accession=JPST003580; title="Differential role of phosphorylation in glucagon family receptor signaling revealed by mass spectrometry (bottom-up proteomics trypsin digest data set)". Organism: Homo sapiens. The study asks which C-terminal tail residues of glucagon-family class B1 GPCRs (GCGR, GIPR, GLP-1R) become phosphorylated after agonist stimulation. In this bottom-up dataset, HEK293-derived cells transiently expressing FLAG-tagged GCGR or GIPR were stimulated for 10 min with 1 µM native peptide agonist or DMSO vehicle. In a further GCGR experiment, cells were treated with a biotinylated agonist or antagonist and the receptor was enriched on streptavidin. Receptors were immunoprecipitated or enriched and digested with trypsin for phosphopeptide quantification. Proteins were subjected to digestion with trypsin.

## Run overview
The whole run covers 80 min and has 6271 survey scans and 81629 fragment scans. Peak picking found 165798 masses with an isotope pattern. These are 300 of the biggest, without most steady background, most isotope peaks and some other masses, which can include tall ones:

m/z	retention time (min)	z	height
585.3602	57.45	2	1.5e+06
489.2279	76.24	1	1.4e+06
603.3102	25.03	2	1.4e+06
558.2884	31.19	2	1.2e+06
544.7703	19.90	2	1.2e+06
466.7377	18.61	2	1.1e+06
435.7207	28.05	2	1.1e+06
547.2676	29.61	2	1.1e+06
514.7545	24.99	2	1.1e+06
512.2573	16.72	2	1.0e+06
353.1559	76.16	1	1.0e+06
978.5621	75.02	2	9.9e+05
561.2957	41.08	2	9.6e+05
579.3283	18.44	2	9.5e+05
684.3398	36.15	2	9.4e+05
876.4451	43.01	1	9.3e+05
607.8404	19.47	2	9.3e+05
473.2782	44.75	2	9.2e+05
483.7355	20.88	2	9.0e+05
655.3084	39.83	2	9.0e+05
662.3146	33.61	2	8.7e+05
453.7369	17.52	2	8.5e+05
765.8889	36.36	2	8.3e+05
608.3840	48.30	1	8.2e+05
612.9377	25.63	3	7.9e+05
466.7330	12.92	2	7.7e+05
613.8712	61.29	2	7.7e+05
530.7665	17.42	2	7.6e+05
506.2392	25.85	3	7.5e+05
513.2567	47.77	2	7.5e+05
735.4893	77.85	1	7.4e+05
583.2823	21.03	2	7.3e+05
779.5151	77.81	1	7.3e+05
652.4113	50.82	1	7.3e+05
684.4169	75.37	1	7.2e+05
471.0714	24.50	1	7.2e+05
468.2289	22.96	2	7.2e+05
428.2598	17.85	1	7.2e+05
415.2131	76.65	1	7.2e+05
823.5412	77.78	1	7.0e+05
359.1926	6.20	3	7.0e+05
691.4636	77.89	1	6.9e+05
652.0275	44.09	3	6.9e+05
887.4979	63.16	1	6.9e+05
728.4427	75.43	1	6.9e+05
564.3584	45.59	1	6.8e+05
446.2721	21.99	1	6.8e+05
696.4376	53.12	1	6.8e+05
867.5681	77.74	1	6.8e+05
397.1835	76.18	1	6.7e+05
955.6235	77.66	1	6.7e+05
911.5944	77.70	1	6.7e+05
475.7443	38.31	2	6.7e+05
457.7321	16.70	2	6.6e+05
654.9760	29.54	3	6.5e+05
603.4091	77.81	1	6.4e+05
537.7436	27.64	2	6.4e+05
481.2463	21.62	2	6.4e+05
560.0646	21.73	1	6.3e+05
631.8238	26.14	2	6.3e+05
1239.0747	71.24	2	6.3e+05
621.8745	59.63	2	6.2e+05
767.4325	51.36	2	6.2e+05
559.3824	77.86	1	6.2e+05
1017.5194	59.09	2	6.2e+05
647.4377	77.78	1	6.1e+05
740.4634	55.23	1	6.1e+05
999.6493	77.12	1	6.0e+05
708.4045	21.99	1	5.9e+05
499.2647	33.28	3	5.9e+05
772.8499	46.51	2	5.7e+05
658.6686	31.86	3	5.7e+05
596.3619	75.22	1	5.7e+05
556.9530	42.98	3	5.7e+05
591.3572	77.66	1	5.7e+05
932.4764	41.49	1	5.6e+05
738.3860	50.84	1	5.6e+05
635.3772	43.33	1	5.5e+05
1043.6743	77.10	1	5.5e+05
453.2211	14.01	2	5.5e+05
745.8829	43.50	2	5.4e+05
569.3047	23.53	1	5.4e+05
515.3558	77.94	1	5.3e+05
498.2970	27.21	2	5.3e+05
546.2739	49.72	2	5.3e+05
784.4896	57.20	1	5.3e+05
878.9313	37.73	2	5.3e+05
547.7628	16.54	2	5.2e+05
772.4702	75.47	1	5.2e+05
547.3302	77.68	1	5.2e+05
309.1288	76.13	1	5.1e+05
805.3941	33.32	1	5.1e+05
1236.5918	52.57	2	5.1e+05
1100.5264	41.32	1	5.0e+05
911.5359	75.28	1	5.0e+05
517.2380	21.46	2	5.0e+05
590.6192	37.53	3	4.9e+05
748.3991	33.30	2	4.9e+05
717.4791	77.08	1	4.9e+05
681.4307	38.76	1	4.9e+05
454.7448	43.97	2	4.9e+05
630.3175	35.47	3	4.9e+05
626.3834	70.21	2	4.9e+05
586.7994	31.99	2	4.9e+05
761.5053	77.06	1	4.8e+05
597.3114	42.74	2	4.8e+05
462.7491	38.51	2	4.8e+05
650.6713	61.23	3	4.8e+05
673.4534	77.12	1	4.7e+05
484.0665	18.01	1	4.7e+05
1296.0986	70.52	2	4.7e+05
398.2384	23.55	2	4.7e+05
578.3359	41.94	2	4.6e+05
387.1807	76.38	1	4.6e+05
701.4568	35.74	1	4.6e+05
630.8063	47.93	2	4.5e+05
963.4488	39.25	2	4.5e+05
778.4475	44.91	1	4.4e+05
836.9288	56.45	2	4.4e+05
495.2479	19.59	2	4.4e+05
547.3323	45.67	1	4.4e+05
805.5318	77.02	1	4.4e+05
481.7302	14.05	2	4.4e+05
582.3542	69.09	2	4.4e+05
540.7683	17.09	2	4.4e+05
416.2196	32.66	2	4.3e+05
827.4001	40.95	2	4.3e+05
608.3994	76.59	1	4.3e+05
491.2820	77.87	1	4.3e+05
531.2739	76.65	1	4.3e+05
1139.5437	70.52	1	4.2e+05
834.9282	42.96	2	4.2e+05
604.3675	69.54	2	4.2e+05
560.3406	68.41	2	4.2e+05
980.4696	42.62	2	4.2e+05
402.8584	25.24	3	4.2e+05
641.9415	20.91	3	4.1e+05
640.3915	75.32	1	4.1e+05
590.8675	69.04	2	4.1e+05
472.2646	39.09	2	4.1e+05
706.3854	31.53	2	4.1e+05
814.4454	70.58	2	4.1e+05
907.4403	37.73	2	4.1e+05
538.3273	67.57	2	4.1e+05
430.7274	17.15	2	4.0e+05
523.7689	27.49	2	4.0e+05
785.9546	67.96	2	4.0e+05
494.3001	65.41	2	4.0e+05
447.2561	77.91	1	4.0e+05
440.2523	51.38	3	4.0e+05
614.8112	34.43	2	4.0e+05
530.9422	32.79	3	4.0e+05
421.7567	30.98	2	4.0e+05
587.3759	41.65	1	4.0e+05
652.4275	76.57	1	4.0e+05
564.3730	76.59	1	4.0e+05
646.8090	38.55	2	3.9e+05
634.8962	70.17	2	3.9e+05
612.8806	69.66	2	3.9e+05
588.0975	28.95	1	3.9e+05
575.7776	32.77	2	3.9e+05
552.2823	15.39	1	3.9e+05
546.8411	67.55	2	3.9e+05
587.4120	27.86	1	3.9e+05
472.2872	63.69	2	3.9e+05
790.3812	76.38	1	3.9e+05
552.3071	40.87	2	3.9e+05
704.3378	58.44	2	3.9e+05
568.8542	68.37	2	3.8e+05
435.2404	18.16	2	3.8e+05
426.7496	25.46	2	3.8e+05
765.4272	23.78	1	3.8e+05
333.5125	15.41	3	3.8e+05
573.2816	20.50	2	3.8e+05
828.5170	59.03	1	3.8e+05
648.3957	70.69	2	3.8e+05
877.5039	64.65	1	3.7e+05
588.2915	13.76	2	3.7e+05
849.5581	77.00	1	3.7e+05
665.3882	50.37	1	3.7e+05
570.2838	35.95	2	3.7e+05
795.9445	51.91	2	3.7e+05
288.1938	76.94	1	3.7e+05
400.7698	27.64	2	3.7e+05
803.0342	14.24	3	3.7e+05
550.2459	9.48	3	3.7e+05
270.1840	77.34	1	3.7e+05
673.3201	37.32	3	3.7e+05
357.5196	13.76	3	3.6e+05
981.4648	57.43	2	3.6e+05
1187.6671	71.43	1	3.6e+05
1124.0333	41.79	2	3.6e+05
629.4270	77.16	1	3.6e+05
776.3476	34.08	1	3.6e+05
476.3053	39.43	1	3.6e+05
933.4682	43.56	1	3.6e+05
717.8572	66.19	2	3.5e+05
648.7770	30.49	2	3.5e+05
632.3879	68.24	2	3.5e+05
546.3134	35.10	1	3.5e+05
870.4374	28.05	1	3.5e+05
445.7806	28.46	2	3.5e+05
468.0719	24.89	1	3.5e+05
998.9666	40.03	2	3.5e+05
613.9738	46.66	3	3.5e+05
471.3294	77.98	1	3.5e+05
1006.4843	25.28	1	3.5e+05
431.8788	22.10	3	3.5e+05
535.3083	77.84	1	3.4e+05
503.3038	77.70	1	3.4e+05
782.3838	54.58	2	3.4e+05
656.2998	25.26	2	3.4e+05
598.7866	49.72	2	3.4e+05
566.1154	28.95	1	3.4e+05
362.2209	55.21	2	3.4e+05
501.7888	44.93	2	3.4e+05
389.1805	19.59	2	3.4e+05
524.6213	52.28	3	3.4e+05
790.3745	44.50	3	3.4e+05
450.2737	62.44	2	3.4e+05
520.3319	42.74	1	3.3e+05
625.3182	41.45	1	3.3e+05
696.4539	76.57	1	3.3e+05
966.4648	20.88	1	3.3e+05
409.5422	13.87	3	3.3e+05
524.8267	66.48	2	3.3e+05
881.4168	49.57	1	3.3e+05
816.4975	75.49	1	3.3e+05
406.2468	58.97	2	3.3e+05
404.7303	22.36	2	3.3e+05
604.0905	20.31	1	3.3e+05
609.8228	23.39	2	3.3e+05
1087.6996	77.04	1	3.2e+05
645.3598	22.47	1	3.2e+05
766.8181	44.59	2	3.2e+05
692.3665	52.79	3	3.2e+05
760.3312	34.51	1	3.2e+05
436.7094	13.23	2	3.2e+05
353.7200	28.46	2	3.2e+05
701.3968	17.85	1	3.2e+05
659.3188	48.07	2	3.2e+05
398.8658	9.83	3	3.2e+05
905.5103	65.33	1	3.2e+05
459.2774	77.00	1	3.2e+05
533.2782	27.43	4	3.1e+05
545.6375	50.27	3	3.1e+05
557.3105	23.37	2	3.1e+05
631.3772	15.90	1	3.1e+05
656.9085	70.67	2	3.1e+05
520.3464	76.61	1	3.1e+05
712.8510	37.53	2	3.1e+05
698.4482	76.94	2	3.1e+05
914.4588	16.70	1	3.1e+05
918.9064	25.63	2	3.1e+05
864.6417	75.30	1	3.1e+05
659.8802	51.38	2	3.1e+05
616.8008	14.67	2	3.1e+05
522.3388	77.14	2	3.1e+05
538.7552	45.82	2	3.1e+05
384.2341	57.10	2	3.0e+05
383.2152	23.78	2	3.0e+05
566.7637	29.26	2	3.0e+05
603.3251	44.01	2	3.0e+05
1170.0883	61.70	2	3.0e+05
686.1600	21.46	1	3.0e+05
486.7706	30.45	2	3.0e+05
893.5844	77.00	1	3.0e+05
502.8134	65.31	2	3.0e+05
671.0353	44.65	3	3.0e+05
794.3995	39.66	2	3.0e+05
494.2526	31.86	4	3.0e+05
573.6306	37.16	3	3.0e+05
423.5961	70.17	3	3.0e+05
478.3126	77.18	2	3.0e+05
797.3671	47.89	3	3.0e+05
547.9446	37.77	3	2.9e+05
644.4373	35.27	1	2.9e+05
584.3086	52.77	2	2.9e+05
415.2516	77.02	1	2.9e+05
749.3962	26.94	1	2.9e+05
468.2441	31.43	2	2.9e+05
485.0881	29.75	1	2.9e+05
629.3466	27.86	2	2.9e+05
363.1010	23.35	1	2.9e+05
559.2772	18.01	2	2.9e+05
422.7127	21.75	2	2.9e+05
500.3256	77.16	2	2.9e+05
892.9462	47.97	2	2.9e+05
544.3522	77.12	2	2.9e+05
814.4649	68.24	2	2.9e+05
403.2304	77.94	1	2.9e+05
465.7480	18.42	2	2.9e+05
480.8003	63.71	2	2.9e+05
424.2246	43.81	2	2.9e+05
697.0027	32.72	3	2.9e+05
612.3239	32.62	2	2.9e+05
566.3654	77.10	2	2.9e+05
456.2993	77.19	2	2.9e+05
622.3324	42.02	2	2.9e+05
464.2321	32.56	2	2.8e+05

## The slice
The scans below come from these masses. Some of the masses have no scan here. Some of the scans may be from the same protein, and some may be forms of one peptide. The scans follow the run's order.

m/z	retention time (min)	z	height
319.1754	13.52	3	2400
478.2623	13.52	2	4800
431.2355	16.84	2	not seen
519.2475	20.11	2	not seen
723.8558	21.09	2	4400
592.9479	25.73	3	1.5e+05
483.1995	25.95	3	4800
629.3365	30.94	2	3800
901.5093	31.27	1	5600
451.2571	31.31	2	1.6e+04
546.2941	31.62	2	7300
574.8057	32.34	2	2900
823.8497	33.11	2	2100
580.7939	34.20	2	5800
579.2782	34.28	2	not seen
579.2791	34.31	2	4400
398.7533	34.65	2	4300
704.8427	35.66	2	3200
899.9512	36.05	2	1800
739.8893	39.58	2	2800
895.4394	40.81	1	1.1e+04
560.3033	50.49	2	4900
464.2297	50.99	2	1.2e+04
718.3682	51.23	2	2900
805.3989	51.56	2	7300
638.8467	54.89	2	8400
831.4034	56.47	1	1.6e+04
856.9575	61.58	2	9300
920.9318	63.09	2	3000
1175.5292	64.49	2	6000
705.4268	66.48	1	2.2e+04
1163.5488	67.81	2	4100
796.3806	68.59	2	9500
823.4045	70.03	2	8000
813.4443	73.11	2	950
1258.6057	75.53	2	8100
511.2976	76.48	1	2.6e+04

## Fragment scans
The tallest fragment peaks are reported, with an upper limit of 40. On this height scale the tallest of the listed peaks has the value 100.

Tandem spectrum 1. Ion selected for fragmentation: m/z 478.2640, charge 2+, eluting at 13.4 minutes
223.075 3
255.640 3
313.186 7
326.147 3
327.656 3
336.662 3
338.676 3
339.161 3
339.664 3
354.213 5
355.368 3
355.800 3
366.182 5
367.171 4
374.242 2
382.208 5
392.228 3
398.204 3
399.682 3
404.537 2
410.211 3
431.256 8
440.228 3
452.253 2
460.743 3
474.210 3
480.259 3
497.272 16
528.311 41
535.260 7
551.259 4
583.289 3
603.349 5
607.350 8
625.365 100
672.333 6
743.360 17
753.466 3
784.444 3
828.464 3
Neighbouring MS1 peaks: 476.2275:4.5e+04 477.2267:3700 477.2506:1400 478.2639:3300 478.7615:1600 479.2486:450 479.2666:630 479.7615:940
Peak identities: 374.24: y3 | 431.26: y4 | 528.31: y5 | 625.37: y6 | 313.19: y6²⁺ | 753.47: y7 | 410.21: b4-H2O | 339.66: b7-H2O²⁺ | 382.21: int. PGNL
Candidate peptides: {"DSKPPGNLK": 0.99}

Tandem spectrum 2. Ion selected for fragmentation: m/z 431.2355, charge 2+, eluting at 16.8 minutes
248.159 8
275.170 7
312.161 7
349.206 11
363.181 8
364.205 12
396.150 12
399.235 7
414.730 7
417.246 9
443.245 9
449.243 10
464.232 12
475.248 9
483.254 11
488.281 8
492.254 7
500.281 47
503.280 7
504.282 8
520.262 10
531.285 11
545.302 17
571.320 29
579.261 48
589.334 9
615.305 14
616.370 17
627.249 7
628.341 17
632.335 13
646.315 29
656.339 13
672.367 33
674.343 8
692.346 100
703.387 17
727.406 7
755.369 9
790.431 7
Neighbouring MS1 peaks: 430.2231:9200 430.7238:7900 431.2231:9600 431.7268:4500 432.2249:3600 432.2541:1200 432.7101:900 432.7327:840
Peak identities: 275.17: y2 | 503.28: y4 | 616.37: y5 | 703.39: y6 | 790.43: y7
Candidate peptides: {"ASSLEVQK": 0.90}

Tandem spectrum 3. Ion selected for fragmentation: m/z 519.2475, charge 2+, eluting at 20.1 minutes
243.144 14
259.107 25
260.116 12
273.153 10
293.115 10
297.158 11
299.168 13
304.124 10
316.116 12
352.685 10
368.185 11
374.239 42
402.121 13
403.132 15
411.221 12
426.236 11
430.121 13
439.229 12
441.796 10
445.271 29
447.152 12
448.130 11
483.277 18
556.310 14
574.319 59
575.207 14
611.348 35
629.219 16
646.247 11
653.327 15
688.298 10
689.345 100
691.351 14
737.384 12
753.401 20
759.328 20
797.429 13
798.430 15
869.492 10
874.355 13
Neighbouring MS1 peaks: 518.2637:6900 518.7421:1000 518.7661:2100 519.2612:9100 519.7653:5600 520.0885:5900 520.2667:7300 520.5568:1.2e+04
Peak identities: 374.24: y3 | 445.27: y4 | 574.32: y5 | 689.35: y6 | 243.14: y2-H2O | 556.31: y5-H2O | 447.15: b3-NH3 | 575.21: b4-H2O | 646.25: b5-H2O | 759.33: b6-H2O | 874.36: b7-NH3 | 316.12: int. DEA
Candidate peptides: {"[Carbamidomethyl]-QYDEALNK": 0.60}

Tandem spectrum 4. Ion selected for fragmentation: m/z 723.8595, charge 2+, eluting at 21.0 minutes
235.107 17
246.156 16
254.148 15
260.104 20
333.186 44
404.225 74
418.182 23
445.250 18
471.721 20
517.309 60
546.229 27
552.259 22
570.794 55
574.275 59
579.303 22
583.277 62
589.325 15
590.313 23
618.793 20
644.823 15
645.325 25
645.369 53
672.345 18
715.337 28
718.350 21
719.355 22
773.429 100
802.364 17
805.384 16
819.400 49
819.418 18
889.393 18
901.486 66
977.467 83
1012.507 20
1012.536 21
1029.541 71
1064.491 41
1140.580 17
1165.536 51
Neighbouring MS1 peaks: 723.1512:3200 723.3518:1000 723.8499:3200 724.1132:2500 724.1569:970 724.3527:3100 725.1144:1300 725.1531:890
Peak identities: 246.16: y2 | 333.19: y3 | 404.23: y4 | 517.31: y5 | 645.37: y6 | 773.43: y7 | 901.49: y8 | 1029.54: y9 | 579.30: y10²⁺ | 644.82: y11²⁺ | 418.18: b4 | 546.23: b5 | 1012.51: y9-NH3 | 1140.58: y10-NH3 | 570.79: y10-NH3²⁺ | 715.34: p-NH3²⁺ | 260.10: int. MQ
Candidate peptides: {"ASMQQQQQLASAR": 0.99}

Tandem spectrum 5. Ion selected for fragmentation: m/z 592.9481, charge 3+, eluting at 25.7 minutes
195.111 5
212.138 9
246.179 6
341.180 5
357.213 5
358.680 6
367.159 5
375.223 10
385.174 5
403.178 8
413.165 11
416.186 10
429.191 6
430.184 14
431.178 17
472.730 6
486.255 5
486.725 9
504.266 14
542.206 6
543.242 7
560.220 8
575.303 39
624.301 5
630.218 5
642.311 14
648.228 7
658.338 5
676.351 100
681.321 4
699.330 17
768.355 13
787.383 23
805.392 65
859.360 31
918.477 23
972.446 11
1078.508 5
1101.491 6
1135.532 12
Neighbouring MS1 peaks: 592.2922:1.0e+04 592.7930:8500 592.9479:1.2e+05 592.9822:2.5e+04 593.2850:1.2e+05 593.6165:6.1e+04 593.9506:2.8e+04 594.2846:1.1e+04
Peak identities: 805.39: y6 | 918.48: y7 | 859.36: b8 | 972.45: b9 | 1135.53: b10 | 787.38: b13²⁺
Candidate peptides: {"DTDIVDEAIYYFKAN": 0.55}

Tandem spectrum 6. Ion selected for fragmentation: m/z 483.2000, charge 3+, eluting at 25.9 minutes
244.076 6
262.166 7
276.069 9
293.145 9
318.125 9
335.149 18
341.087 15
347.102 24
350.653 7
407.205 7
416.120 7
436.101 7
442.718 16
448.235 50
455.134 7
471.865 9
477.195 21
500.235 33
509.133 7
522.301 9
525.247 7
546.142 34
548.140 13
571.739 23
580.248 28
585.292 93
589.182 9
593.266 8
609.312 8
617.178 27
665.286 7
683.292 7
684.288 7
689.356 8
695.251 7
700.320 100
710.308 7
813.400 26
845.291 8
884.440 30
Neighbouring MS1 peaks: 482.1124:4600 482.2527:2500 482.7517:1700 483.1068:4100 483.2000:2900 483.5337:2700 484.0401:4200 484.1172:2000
Peak identities: 335.15: y2 | 448.24: y3 | 585.29: y4 | 293.15: y4²⁺ | 700.32: y5 | 813.40: y6 | 407.21: y6²⁺ | 884.44: y7 | 442.72: y7²⁺ | 500.24: y8²⁺ | 580.25: y9²⁺ | 318.13: y2-NH3 | 683.29: y5-NH3 | 571.74: y9-NH3²⁺ | 546.14: b4-H2O | 617.18: b5-H2O | 845.29: b7-H2O | 477.20: p-H2O³⁺ | 347.10: int. C[Carbamidomethyl]DA
Candidate peptides: {"QC[Carbamidomethyl]C[Carbamidomethyl]DAIDHLC[Carbamidomethyl]R": 0.99}

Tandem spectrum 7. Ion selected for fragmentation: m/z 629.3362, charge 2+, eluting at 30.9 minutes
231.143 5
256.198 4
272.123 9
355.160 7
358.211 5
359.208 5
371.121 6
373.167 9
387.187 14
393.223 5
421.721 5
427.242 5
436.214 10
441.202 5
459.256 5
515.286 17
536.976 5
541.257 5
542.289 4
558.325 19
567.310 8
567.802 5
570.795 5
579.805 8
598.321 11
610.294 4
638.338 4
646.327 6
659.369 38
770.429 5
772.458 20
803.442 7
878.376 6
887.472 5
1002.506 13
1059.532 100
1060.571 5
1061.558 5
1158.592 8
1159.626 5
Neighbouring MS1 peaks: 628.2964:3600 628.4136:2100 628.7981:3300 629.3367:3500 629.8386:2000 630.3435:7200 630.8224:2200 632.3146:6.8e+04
Peak identities: 358.21: y3 | 459.26: y4 | 558.33: y5 | 659.37: y6 | 772.46: y7 | 887.47: y8 | 1002.51: y9 | 1059.53: y10 | 1158.59: y11 | 579.81: y11²⁺ | 570.80: y11-H2O²⁺ | 272.12: int. VGD
Candidate peptides: {"VVGDDLTVTNPK": 0.99}

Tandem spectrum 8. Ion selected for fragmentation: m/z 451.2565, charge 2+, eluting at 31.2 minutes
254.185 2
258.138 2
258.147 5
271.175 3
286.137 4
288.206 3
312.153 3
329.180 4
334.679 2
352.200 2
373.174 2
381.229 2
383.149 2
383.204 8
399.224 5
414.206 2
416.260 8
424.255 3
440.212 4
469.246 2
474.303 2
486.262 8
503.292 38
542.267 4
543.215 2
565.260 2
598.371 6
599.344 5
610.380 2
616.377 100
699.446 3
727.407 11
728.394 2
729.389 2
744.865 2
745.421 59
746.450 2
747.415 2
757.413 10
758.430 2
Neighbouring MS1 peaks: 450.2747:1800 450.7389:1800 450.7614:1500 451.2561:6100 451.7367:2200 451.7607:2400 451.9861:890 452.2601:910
Peak identities: 288.21: y2 | 416.26: y3 | 503.29: y4 | 616.38: y5 | 745.42: y6 | 286.14: b2 | 399.22: b3 | 486.26: b4 | 727.41: b6 | 271.18: y2-NH3 | 598.37: y5-H2O | 599.34: y5-NH3 | 728.39: y6-NH3 | 258.15: a2 | 329.18: int. LSQ
Candidate peptides: {"[Carbamidomethyl]-VELSQLR": 0.85}

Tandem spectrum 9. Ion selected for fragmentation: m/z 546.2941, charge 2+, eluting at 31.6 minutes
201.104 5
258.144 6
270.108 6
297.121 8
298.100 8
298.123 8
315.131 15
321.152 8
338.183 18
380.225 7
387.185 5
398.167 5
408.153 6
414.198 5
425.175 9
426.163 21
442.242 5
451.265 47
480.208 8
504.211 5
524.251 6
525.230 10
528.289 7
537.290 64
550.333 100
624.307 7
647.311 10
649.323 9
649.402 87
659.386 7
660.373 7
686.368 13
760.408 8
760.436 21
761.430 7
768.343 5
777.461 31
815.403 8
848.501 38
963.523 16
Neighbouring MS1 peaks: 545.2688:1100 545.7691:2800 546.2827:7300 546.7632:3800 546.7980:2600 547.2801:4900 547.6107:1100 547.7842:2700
Peak identities: 338.18: y2 | 451.27: y3 | 550.33: y4 | 649.40: y5 | 777.46: y6 | 848.50: y7 | 963.52: y8 | 315.13: b3 | 321.15: y2-NH3 | 760.44: y6-NH3 | 297.12: b3-H2O | 298.10: b3-NH3 | 425.18: b4-H2O | 426.16: b4-NH3 | 524.25: b5-H2O | 525.23: b5-NH3 | 537.29: p-H2O²⁺ | 414.20: int. DAQV
Candidate peptides: {"QDAQVVLYR": 0.99}

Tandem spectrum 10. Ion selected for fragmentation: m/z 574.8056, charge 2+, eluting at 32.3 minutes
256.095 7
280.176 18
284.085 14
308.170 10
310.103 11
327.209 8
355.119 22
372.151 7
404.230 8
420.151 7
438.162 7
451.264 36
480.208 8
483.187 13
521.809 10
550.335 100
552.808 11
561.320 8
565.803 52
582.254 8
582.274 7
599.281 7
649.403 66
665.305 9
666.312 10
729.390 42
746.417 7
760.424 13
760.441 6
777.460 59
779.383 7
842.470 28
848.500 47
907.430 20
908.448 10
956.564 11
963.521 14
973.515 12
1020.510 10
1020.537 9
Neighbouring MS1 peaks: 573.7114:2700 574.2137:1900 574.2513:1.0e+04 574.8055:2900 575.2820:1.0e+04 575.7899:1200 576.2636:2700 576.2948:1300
Peak identities: 451.26: y3 | 550.34: y4 | 649.40: y5 | 777.46: y6 | 848.50: y7 | 963.52: y8 | 372.15: b3 | 599.28: b5 | 760.44: y6-NH3 | 284.09: b2-NH3 | 355.12: b3-NH3 | 483.19: b4-NH3 | 582.25: b5-NH3 | 565.80: p-H2O²⁺
Candidate peptides: {"[Carbamidomethyl]-QDAQVVLYR": 0.45, "QD[Carbamidomethyl]AQVVLYR": 0.10}
The site of the modification is ambiguous.

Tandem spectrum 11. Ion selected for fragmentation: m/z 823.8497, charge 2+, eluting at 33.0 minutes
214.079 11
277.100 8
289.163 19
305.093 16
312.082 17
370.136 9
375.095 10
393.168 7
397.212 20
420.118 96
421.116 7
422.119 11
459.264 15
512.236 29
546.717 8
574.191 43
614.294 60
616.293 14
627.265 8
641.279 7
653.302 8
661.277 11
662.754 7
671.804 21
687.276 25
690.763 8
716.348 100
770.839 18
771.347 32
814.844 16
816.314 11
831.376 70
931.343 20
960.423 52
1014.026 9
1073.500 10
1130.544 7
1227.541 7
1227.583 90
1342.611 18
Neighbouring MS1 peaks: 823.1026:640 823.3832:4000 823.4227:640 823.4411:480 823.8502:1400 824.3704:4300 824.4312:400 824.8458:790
Peak identities: 289.16: y2 | 459.26: y4 | 716.35: y6 | 831.38: y7 | 960.42: y8 | 1073.50: y9 | 1130.54: y10 | 1227.58: y11 | 614.29: y11²⁺ | 1342.61: y12 | 671.80: y12²⁺ | 305.09: b2 | 420.12: b3 | 574.19: b5 | 687.28: b6 | 816.31: b7 | 931.34: b8 | 277.10: a2 | 814.84: p-H2O²⁺ | 512.24: int. PGLED
Candidate peptides: {"[Carbamidomethyl]-SC[Carbamidomethyl]DPGLEDPC[Carbamidomethyl]GLNR": 0.90}

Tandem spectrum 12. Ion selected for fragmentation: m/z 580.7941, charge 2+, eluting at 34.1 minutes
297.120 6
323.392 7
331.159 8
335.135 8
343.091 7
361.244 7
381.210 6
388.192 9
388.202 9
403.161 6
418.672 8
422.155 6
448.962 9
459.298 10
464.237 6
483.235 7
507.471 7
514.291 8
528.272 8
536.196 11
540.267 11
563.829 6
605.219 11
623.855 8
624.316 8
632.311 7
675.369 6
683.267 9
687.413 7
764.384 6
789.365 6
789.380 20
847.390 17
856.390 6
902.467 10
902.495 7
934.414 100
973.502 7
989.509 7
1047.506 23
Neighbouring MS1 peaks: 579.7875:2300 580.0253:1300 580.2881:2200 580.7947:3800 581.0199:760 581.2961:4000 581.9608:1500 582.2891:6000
Peak identities: 381.21: y3 | 847.39: y7 | 934.41: y8 | 1047.51: y9
Candidate peptides: {"IISSESYSFK": 0.80}

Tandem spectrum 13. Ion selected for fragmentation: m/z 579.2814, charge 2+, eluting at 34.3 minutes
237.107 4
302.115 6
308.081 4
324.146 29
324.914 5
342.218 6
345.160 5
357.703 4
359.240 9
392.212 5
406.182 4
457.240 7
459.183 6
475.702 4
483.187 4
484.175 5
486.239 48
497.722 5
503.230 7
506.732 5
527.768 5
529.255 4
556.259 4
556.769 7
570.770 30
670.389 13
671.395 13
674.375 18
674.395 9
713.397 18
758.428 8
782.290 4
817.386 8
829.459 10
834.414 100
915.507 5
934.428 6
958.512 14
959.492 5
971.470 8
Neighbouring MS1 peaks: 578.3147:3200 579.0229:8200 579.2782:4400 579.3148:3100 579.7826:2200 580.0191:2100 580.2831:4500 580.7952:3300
Peak identities: 359.24: y3 | 834.41: y7 | 971.47: y8 | 486.24: y8²⁺ | 324.15: b2 | 484.18: b3 | 457.24: y4-NH3 | 817.39: y7-NH3 | 570.77: p-NH3²⁺
Candidate peptides: {"WHC[Carbamidomethyl]SLDALR": 0.98}

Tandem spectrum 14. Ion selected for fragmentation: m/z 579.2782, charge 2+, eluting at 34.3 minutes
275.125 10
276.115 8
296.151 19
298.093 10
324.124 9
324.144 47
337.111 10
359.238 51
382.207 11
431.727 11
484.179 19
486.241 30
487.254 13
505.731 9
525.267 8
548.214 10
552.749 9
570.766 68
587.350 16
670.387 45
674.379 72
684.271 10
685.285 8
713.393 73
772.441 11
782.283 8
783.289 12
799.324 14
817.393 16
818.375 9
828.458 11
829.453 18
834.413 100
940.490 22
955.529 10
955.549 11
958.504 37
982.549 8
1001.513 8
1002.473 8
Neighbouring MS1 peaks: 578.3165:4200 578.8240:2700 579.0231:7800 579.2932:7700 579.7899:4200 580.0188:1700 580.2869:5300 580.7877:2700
The same precursor as scan 13 and at about the same time. The peaks in common include scan 13's b2, b3, y3, y7 and y8²⁺.
Peak identities: 359.24: y3 | 587.35: y5 | 674.38: y6 | 834.41: y7 | 486.24: y8²⁺ | 324.14: b2 | 484.18: b3 | 799.32: b6 | 817.39: y7-NH3 | 296.15: a2 | 570.77: p-NH3²⁺
Candidate peptides: {"WHC[Carbamidomethyl]SLDALR": 0.99}

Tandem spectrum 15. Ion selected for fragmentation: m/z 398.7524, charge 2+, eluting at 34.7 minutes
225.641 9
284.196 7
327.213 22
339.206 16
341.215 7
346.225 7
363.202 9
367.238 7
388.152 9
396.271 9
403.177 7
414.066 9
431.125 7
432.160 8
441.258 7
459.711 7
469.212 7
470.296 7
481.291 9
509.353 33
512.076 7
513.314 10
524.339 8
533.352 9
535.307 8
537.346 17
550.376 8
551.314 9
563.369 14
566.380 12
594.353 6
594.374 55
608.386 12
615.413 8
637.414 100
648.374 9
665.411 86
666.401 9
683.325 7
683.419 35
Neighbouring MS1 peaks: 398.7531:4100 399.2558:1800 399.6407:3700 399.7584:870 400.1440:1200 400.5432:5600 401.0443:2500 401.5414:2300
Peak identities: 470.30: y5 | 683.42: y7 | 327.21: b3 | 537.35: b5 | 594.37: b6 | 665.41: b7 | 666.40: y7-NH3 | 648.37: b7-NH3 | 509.35: a5 | 566.38: a6 | 637.41: a7
Candidate peptides: {"LGRPIGAL": 0.98}

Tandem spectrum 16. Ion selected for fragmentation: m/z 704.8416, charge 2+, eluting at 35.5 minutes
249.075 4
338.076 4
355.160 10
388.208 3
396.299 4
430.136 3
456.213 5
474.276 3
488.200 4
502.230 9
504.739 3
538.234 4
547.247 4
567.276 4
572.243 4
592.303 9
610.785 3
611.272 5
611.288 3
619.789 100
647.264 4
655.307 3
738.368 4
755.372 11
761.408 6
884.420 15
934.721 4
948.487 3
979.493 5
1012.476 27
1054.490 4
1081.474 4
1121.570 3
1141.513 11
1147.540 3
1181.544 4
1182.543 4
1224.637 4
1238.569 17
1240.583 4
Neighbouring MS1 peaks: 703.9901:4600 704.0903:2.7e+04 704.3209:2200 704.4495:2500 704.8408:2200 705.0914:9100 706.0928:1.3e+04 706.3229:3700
Peak identities: 592.30: y5 | 755.37: y6 | 884.42: y7 | 1012.48: y8 | 1141.51: y9 | 1238.57: y10 | 619.79: y10²⁺ | 610.79: y10-H2O²⁺ | 611.27: y10-NH3²⁺ | 355.16: int. PEQ | 647.26: int. PEQEY | 611.29: y10-H2O²⁺ iso1
Candidate peptides: {"GIPEQEYSC[Carbamidomethyl]VVK": 0.99}

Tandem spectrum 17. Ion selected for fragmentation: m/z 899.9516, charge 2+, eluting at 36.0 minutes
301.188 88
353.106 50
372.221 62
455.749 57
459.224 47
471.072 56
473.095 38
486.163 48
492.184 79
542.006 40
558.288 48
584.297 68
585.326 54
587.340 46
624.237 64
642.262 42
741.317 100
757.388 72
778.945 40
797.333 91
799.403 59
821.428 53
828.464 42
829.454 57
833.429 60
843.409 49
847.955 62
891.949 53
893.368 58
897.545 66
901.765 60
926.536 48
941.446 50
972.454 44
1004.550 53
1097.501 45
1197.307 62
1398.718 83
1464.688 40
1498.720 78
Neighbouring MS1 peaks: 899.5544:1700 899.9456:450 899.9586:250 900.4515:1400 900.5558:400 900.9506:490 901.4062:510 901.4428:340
Peak identities: 301.19: y3 | 372.22: y4 | 585.33: y6 | 926.54: y9 | 1398.72: y14 | 972.45: b10 | 1498.72: b15 | 741.32: b8-H2O
Candidate peptides: {"TGQNSGDVNVEINVAPGK": 0.70}

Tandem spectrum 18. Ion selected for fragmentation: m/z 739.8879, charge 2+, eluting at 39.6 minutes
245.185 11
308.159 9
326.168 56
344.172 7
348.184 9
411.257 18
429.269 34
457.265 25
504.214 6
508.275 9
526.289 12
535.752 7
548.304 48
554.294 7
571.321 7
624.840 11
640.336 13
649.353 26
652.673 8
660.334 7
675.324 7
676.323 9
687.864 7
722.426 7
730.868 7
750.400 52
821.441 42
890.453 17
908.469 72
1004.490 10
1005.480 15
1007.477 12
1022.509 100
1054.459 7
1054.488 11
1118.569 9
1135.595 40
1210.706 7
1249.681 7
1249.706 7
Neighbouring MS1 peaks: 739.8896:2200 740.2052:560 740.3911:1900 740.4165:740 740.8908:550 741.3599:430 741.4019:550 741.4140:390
Peak identities: 348.18: y3 | 548.30: y5 | 649.35: y6 | 750.40: y7 | 821.44: y8 | 908.47: y9 | 1022.51: y10 | 1135.60: y11 | 624.84: y12²⁺ | 457.27: b4 | 890.45: y9-H2O | 1004.49: y10-H2O | 1005.48: y10-NH3 | 1118.57: y11-NH3 | 326.17: b3-H2O | 640.34: b6-H2O | 429.27: a4
Candidate peptides: {"ETLLNSATTSLNSK": 0.99}

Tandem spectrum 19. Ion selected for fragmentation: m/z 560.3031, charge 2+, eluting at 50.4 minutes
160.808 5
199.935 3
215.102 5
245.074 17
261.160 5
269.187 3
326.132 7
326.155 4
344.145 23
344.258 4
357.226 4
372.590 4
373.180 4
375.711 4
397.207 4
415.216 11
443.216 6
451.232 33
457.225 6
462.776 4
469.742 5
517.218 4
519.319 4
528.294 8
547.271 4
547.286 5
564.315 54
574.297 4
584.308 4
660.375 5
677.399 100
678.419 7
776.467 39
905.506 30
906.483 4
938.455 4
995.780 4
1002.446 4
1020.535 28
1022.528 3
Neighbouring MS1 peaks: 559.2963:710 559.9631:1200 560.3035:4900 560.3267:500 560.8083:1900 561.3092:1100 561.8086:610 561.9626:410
Peak identities: 451.23: y3 | 564.32: y4 | 677.40: y5 | 776.47: y6 | 905.51: y7 | 1020.54: y8 | 215.10: b2 | 344.15: b3 | 443.22: b4 | 547.29: y4-NH3 | 660.38: y5-NH3 | 326.13: b3-H2O | 415.22: a4 | 261.16: int. LF
Candidate peptides: {"VDEVLLFER": 0.99}

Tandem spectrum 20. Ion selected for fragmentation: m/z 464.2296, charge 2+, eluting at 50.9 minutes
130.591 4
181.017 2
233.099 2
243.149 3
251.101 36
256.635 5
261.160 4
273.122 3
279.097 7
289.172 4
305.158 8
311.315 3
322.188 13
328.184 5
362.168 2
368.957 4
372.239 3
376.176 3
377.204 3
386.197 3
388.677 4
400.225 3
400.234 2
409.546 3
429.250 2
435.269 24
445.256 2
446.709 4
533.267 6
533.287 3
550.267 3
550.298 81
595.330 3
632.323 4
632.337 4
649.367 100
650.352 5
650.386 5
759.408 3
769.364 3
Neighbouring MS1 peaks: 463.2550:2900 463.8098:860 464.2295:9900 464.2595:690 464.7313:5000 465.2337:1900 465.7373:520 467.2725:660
Peak identities: 322.19: y2 | 435.27: y3 | 550.30: y4 | 649.37: y5 | 279.10: b2 | 305.16: y2-NH3 | 533.27: y4-NH3 | 632.34: y5-NH3 | 251.10: a2 | 261.16: int. LF | 328.18: int. VDL
Candidate peptides: {"DYVDLFR": 0.98}

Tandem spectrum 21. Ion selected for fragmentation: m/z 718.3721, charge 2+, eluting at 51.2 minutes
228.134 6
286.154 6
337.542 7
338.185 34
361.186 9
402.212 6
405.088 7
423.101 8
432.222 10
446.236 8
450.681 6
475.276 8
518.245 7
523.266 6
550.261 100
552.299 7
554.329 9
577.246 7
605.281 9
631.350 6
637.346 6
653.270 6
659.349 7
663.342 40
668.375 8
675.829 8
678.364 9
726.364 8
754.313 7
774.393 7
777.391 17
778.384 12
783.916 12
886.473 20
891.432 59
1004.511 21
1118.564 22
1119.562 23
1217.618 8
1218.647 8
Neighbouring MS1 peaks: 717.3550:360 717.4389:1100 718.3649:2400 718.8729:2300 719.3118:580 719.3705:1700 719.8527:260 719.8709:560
Peak identities: 338.19: y2 | 550.26: y4 | 663.34: y5 | 777.39: y6 | 891.43: y7 | 1004.51: y8 | 1118.56: y9 | 1217.62: y10 | 432.22: b4 | 659.35: b6 | 886.47: b8 | 631.35: a6 | 228.13: int. NL | 361.19: int. FVN | 1119.56: y9 iso1
Candidate peptides: {"AFVNLNNIPDYR": 0.99}

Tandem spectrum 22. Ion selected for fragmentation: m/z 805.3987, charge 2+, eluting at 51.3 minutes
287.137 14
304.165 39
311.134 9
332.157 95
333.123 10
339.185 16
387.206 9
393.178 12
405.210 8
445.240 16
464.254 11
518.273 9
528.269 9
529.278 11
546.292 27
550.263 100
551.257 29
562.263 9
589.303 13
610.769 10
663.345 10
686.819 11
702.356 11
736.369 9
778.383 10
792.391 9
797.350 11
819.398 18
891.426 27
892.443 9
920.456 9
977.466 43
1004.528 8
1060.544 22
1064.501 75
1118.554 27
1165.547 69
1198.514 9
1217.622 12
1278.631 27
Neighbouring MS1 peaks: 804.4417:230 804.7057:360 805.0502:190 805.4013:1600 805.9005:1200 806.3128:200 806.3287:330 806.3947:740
Relative to scan 21, this peptide measures about 174.05 Da heavier. Shared peaks include that scan's y4, y5, y7, y8, y9 and y10. Moved by the same mass: scan 21's b8 to 1060.54 (b10 here).
Peak identities: 550.26: y4 | 663.35: y5 | 891.43: y7 | 1004.53: y8 | 1118.55: y9 | 1217.62: y10 | 393.18: b4 | 1060.54: b10 | 702.36: b7-NH3 | 405.21: int. SAFV
Candidate peptides: {"SSAFVNLNNIPDYR": 0.90}

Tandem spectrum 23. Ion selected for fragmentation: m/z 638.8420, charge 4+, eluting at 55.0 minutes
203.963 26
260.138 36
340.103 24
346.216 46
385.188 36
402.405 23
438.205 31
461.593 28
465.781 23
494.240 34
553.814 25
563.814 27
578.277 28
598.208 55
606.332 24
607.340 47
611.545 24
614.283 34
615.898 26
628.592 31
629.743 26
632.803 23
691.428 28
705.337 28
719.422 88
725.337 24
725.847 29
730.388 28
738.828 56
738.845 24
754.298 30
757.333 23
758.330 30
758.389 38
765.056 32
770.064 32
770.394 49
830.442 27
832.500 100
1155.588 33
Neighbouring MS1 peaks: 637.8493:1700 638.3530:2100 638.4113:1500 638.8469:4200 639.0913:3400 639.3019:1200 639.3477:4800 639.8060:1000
Peak identities: 606.33: b6 | 719.42: b7 | 832.50: b8 | 770.06: b22³⁺ | 563.81: b11-H2O²⁺ | 607.34: b12-H2O²⁺ | 691.43: a7 | 770.39: b22³⁺ iso1
Candidate peptides: {"AGLLHNILPSQSTDLHHSVGTELL": 0.60}

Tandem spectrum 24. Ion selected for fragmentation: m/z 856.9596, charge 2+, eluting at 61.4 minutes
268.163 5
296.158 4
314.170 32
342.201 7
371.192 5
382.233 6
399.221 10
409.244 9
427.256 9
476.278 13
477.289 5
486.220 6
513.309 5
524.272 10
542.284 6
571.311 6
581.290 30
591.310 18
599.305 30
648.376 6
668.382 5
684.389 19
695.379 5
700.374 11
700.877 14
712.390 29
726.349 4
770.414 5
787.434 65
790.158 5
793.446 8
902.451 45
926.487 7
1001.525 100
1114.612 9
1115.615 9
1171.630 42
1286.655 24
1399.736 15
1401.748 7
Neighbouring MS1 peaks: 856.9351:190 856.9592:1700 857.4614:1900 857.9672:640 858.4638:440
Peak identities: 476.28: y4 | 591.31: y5 | 787.43: y7 | 902.45: y8 | 1001.53: y9 | 1114.61: y10 | 1171.63: y11 | 1286.66: y12 | 1399.74: y13 | 700.37: y13²⁺ | 314.17: b3 | 427.26: b4 | 542.28: b5 | 599.31: b6 | 712.39: b7 | 926.49: b9 | 770.41: y7-NH3 | 296.16: b3-H2O | 409.24: b4-H2O | 524.27: b5-H2O | 581.29: b6-H2O | 793.45: b8-H2O | 571.31: a6 | 684.39: a7 | 342.20: int. ILD | 399.22: int. ILDG | 700.88: y13²⁺ iso1 | 1115.62: y10 iso1
Candidate peptides: {"EAILDGIVDPVDSTLR": 0.99}

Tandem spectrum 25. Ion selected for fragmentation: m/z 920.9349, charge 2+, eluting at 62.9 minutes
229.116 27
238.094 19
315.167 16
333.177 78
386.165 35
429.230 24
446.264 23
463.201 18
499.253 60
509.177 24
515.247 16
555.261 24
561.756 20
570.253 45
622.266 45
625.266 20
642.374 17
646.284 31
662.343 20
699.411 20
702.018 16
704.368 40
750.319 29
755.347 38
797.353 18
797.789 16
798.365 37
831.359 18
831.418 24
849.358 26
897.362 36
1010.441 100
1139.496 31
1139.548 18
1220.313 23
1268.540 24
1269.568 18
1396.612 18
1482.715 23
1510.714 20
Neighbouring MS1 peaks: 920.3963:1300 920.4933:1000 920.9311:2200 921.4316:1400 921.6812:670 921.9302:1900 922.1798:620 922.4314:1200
Peak identities: 333.18: y3 | 446.26: y4 | 831.42: y7 | 509.18: b4 | 622.27: b5 | 750.32: b6 | 897.36: b7 | 1010.44: b8 | 229.12: y2-NH3 | 315.17: y3-H2O | 429.23: y4-NH3 | 386.17: int. QEQ | 499.25: int. IQEQ
Candidate peptides: {"YC[Carbamidomethyl]GQLQM[Oxidation]IQEQISNL": 0.99}

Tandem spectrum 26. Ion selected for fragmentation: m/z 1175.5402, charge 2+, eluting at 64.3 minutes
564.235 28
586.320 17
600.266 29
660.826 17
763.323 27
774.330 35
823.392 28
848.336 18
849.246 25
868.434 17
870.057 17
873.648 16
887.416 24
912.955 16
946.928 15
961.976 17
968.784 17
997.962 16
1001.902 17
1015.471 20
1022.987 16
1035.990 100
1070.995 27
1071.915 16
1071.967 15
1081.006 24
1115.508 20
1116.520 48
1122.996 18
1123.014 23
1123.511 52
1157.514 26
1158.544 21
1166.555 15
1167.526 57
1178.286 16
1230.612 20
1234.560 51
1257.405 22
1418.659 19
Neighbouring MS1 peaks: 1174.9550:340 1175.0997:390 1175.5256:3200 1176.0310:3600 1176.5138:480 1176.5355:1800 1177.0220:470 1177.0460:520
Peak identities: 774.33: y7 | 887.42: y8 | 1015.47: y9 | 1116.52: y10 | 600.27: b5 | 763.32: b6 | 1234.56: b10 | 1035.99: b17²⁺ | 1123.01: b19²⁺ | 1071.00: b18-NH3²⁺ | 1123.51: b19²⁺ iso1
Candidate peptides: {"DIENQYETQITQIEHEVSSS": 0.90}

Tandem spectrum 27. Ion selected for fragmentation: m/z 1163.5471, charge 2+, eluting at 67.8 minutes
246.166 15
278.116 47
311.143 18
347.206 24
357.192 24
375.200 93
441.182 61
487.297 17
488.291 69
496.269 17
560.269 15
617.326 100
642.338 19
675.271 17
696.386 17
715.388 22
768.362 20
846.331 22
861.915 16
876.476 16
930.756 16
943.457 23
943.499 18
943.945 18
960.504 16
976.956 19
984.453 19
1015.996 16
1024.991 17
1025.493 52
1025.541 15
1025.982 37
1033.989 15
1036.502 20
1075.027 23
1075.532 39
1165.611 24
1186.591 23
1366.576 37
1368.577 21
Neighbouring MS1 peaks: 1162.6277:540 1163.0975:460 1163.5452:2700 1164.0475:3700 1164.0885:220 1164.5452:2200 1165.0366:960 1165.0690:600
Peak identities: 278.12: y2 | 441.18: y3 | 846.33: y6 | 1366.58: y11 | 375.20: b3 | 488.29: b4 | 617.33: b5 | 960.50: b8 | 943.46: b16²⁺ | 1024.99: b17²⁺ | 675.27: y11-NH3²⁺ | 357.19: b3-H2O | 943.50: b8-NH3 | 1016.00: b17-H2O²⁺ | 347.21: a3
Candidate peptides: {"NFLIEPFVPHSQAEEFYVC[Carbamidomethyl]": 0.90}

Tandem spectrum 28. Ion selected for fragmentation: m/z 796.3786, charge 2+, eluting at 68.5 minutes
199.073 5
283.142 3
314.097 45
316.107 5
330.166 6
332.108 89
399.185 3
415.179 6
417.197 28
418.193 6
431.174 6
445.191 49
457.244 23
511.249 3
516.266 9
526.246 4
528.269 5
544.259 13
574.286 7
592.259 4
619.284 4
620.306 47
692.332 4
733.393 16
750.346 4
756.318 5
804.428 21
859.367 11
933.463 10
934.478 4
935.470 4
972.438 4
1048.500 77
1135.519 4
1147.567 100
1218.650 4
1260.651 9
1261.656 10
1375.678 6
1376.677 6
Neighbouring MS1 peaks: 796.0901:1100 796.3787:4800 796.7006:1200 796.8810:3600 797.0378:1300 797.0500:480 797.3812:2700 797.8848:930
Peak identities: 457.24: y3 | 620.31: y4 | 733.39: y5 | 804.43: y6 | 933.46: y7 | 1048.50: y8 | 1147.57: y9 | 574.29: y9²⁺ | 1260.65: y10 | 1375.68: y11 | 332.11: b3 | 445.19: b4 | 544.26: b5 | 859.37: b8 | 972.44: b9 | 1135.52: b10 | 199.07: b2-H2O | 314.10: b3-H2O | 526.25: b5-H2O | 417.20: a4 | 516.27: a5 | 330.17: int. TDI | 415.18: int. VDEA | 1261.66: y10 iso1 | 1376.68: y11 iso1
Candidate peptides: {"DTDIVDEAIYYFK": 0.99}

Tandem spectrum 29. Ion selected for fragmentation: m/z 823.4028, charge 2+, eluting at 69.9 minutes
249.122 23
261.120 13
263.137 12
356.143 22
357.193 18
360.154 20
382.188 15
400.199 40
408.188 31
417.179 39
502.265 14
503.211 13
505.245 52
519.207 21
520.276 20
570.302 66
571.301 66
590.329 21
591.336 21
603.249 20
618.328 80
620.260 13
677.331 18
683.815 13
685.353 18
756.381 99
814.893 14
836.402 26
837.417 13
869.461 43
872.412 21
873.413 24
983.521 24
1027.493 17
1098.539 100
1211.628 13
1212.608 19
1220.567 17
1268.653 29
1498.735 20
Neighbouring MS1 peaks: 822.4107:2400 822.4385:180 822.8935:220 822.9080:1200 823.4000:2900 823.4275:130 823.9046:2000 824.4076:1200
Peak identities: 263.14: y2 | 400.20: y3 | 570.30: y5 | 756.38: y6 | 869.46: y7 | 983.52: y8 | 1098.54: y9 | 1211.63: y10 | 1268.65: y11 | 685.35: y12²⁺ | 382.19: y3-H2O | 1498.74: y13-H2O | 360.15: b3-H2O | 417.18: b4-H2O | 872.41: b8-H2O | 873.41: b8-NH3 | 683.82: b12-NH3²⁺ | 249.12: a2 | 814.89: p-NH3²⁺ | 357.19: int. LWG
Candidate peptides: {"EFTGIDNLWGIHPF": 0.99}

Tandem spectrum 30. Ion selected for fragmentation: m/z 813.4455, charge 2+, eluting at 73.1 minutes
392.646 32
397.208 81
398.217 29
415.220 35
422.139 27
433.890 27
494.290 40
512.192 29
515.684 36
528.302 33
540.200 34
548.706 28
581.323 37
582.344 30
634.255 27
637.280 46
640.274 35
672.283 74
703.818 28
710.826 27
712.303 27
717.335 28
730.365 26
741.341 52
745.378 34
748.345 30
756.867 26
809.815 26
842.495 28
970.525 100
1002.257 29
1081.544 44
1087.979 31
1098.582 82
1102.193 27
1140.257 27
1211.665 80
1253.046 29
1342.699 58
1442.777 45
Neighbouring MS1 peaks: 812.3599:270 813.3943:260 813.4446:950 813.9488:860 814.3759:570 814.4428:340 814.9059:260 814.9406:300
Peak identities: 494.29: y4 | 581.32: y5 | 970.53: y8 | 1098.58: y9 | 1211.67: y10 | 415.22: b4 | 528.30: b5 | 1081.54: y9-NH3 | 397.21: b4-H2O
Candidate peptides: {"ALTEIQEFISFISK": 0.90}

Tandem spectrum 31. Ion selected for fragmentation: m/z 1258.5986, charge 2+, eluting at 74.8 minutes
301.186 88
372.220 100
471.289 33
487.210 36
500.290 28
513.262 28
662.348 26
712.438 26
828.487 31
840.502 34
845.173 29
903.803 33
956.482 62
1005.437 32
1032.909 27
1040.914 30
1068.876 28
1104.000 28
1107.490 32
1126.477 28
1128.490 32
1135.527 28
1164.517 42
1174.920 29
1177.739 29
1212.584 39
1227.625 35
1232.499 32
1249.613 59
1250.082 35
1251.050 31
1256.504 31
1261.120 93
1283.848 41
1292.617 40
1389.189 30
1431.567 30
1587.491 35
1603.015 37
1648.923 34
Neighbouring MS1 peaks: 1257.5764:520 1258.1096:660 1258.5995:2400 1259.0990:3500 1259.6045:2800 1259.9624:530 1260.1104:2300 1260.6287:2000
Peak identities: 301.19: y3 | 372.22: y4 | 471.29: y5 | 956.48: y19²⁺ | 1249.61: p-H2O²⁺ | 1250.08: p-NH3²⁺
Candidate peptides: {"EEMSQLTGQNSGDVNVEINVAPGK": 0.60}

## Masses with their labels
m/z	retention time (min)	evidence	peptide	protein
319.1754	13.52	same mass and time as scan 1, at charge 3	DSKPPGNLK	PRKDC
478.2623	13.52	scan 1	DSKPPGNLK	PRKDC
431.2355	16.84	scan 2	ASSLEVQK	CIP2A
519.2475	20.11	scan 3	[Carbamidomethyl]-QYDEALNK (uncertain)	PRKDC, if the peptide is right
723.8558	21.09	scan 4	ASMQQQQQLASAR	CHTOP
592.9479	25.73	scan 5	DTDIVDEAIYYFKAN (uncertain)	ARPC3, if the peptide is right
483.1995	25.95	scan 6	QC[Carbamidomethyl]C[Carbamidomethyl]DAIDHLC[Carbamidomethyl]R	PRKDC
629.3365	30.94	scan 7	VVGDDLTVTNPK	ENO1
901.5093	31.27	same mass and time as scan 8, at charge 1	[Carbamidomethyl]-VELSQLR	RPL35 (or a close relative)
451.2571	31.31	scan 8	[Carbamidomethyl]-VELSQLR	RPL35 (or a close relative)
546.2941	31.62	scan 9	QDAQVVLYR	PRKDC
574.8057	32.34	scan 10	[Carbamidomethyl]-QDAQVVLYR (only a guess)	PRKDC, if the peptide is right
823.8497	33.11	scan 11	[Carbamidomethyl]-SC[Carbamidomethyl]DPGLEDPC[Carbamidomethyl]GLNR	XPO5
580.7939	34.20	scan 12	IISSESYSFK (uncertain)	PRKDC, if the peptide is right
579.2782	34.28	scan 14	WHC[Carbamidomethyl]SLDALR	PRKDC
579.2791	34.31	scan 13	WHC[Carbamidomethyl]SLDALR	PRKDC
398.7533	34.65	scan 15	LGRPIGAL	CHTOP
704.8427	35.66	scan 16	GIPEQEYSC[Carbamidomethyl]VVK	PCNA
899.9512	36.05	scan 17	TGQNSGDVNVEINVAPGK (uncertain)	KRT9 (or a close relative), a contaminant, if the peptide is right
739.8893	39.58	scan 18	ETLLNSATTSLNSK	CCT4
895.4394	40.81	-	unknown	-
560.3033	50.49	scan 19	VDEVLLFER	RINT1
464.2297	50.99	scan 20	DYVDLFR	PRKDC
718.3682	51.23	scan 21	AFVNLNNIPDYR	XPO5
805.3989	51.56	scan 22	SSAFVNLNNIPDYR	XPO5
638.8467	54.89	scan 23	AGLLHNILPSQSTDLHHSVGTELL (uncertain)	PRKDC, if the peptide is right
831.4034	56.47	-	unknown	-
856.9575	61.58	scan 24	EAILDGIVDPVDSTLR	PRKDC
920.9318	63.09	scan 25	YC[Carbamidomethyl]GQLQM[Oxidation]IQEQISNL	KRT9 (or a close relative), a contaminant
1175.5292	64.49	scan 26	DIENQYETQITQIEHEVSSS	KRT9 (or a close relative), a contaminant
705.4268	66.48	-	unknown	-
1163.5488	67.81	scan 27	NFLIEPFVPHSQAEEFYVC[Carbamidomethyl]	ACLY
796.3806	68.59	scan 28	DTDIVDEAIYYFK	ARPC3
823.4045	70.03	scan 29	EFTGIDNLWGIHPF	MDN1
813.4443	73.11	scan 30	ALTEIQEFISFISK	PRKDC
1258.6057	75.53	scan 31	EEMSQLTGQNSGDVNVEINVAPGK (uncertain)	KRT9 (or a close relative), a contaminant, if the peptide is right
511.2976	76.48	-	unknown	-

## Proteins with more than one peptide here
- Scans 1, 6, 9, 13, 14, 20, 24 and 30: 7 peptides of DNA-dependent protein kinase catalytic subunit (PRKDC, P78527). These scans cover residues 526-532, 1011-1026, 1126-1136, 1829-1837, 2765-2773, 3134-3147 and 3673-3681 of its 4128 residues. Scans 3, 10, 12 and 23 may belong here too.
- Scans 4 and 15: 2 peptides of Chromatin target of PRMT1 protein (CHTOP, Q9Y3Y2). These scans cover residues 39-51 and 88-95 of its 248 residues.
- Scans 11, 21 and 22: 3 peptides of Exportin-5 (XPO5, Q9HAV4). These scans cover residues 705-718 and 874-887 of its 1204 residues.
- Scans 25 and 26: 2 peptides of Keratin, type I cytoskeletal 9 (KRT9, P35527), a common contaminant. These scans cover residues 340-359 and 405-419 of its 623 residues. Scans 17 and 31 may belong here too.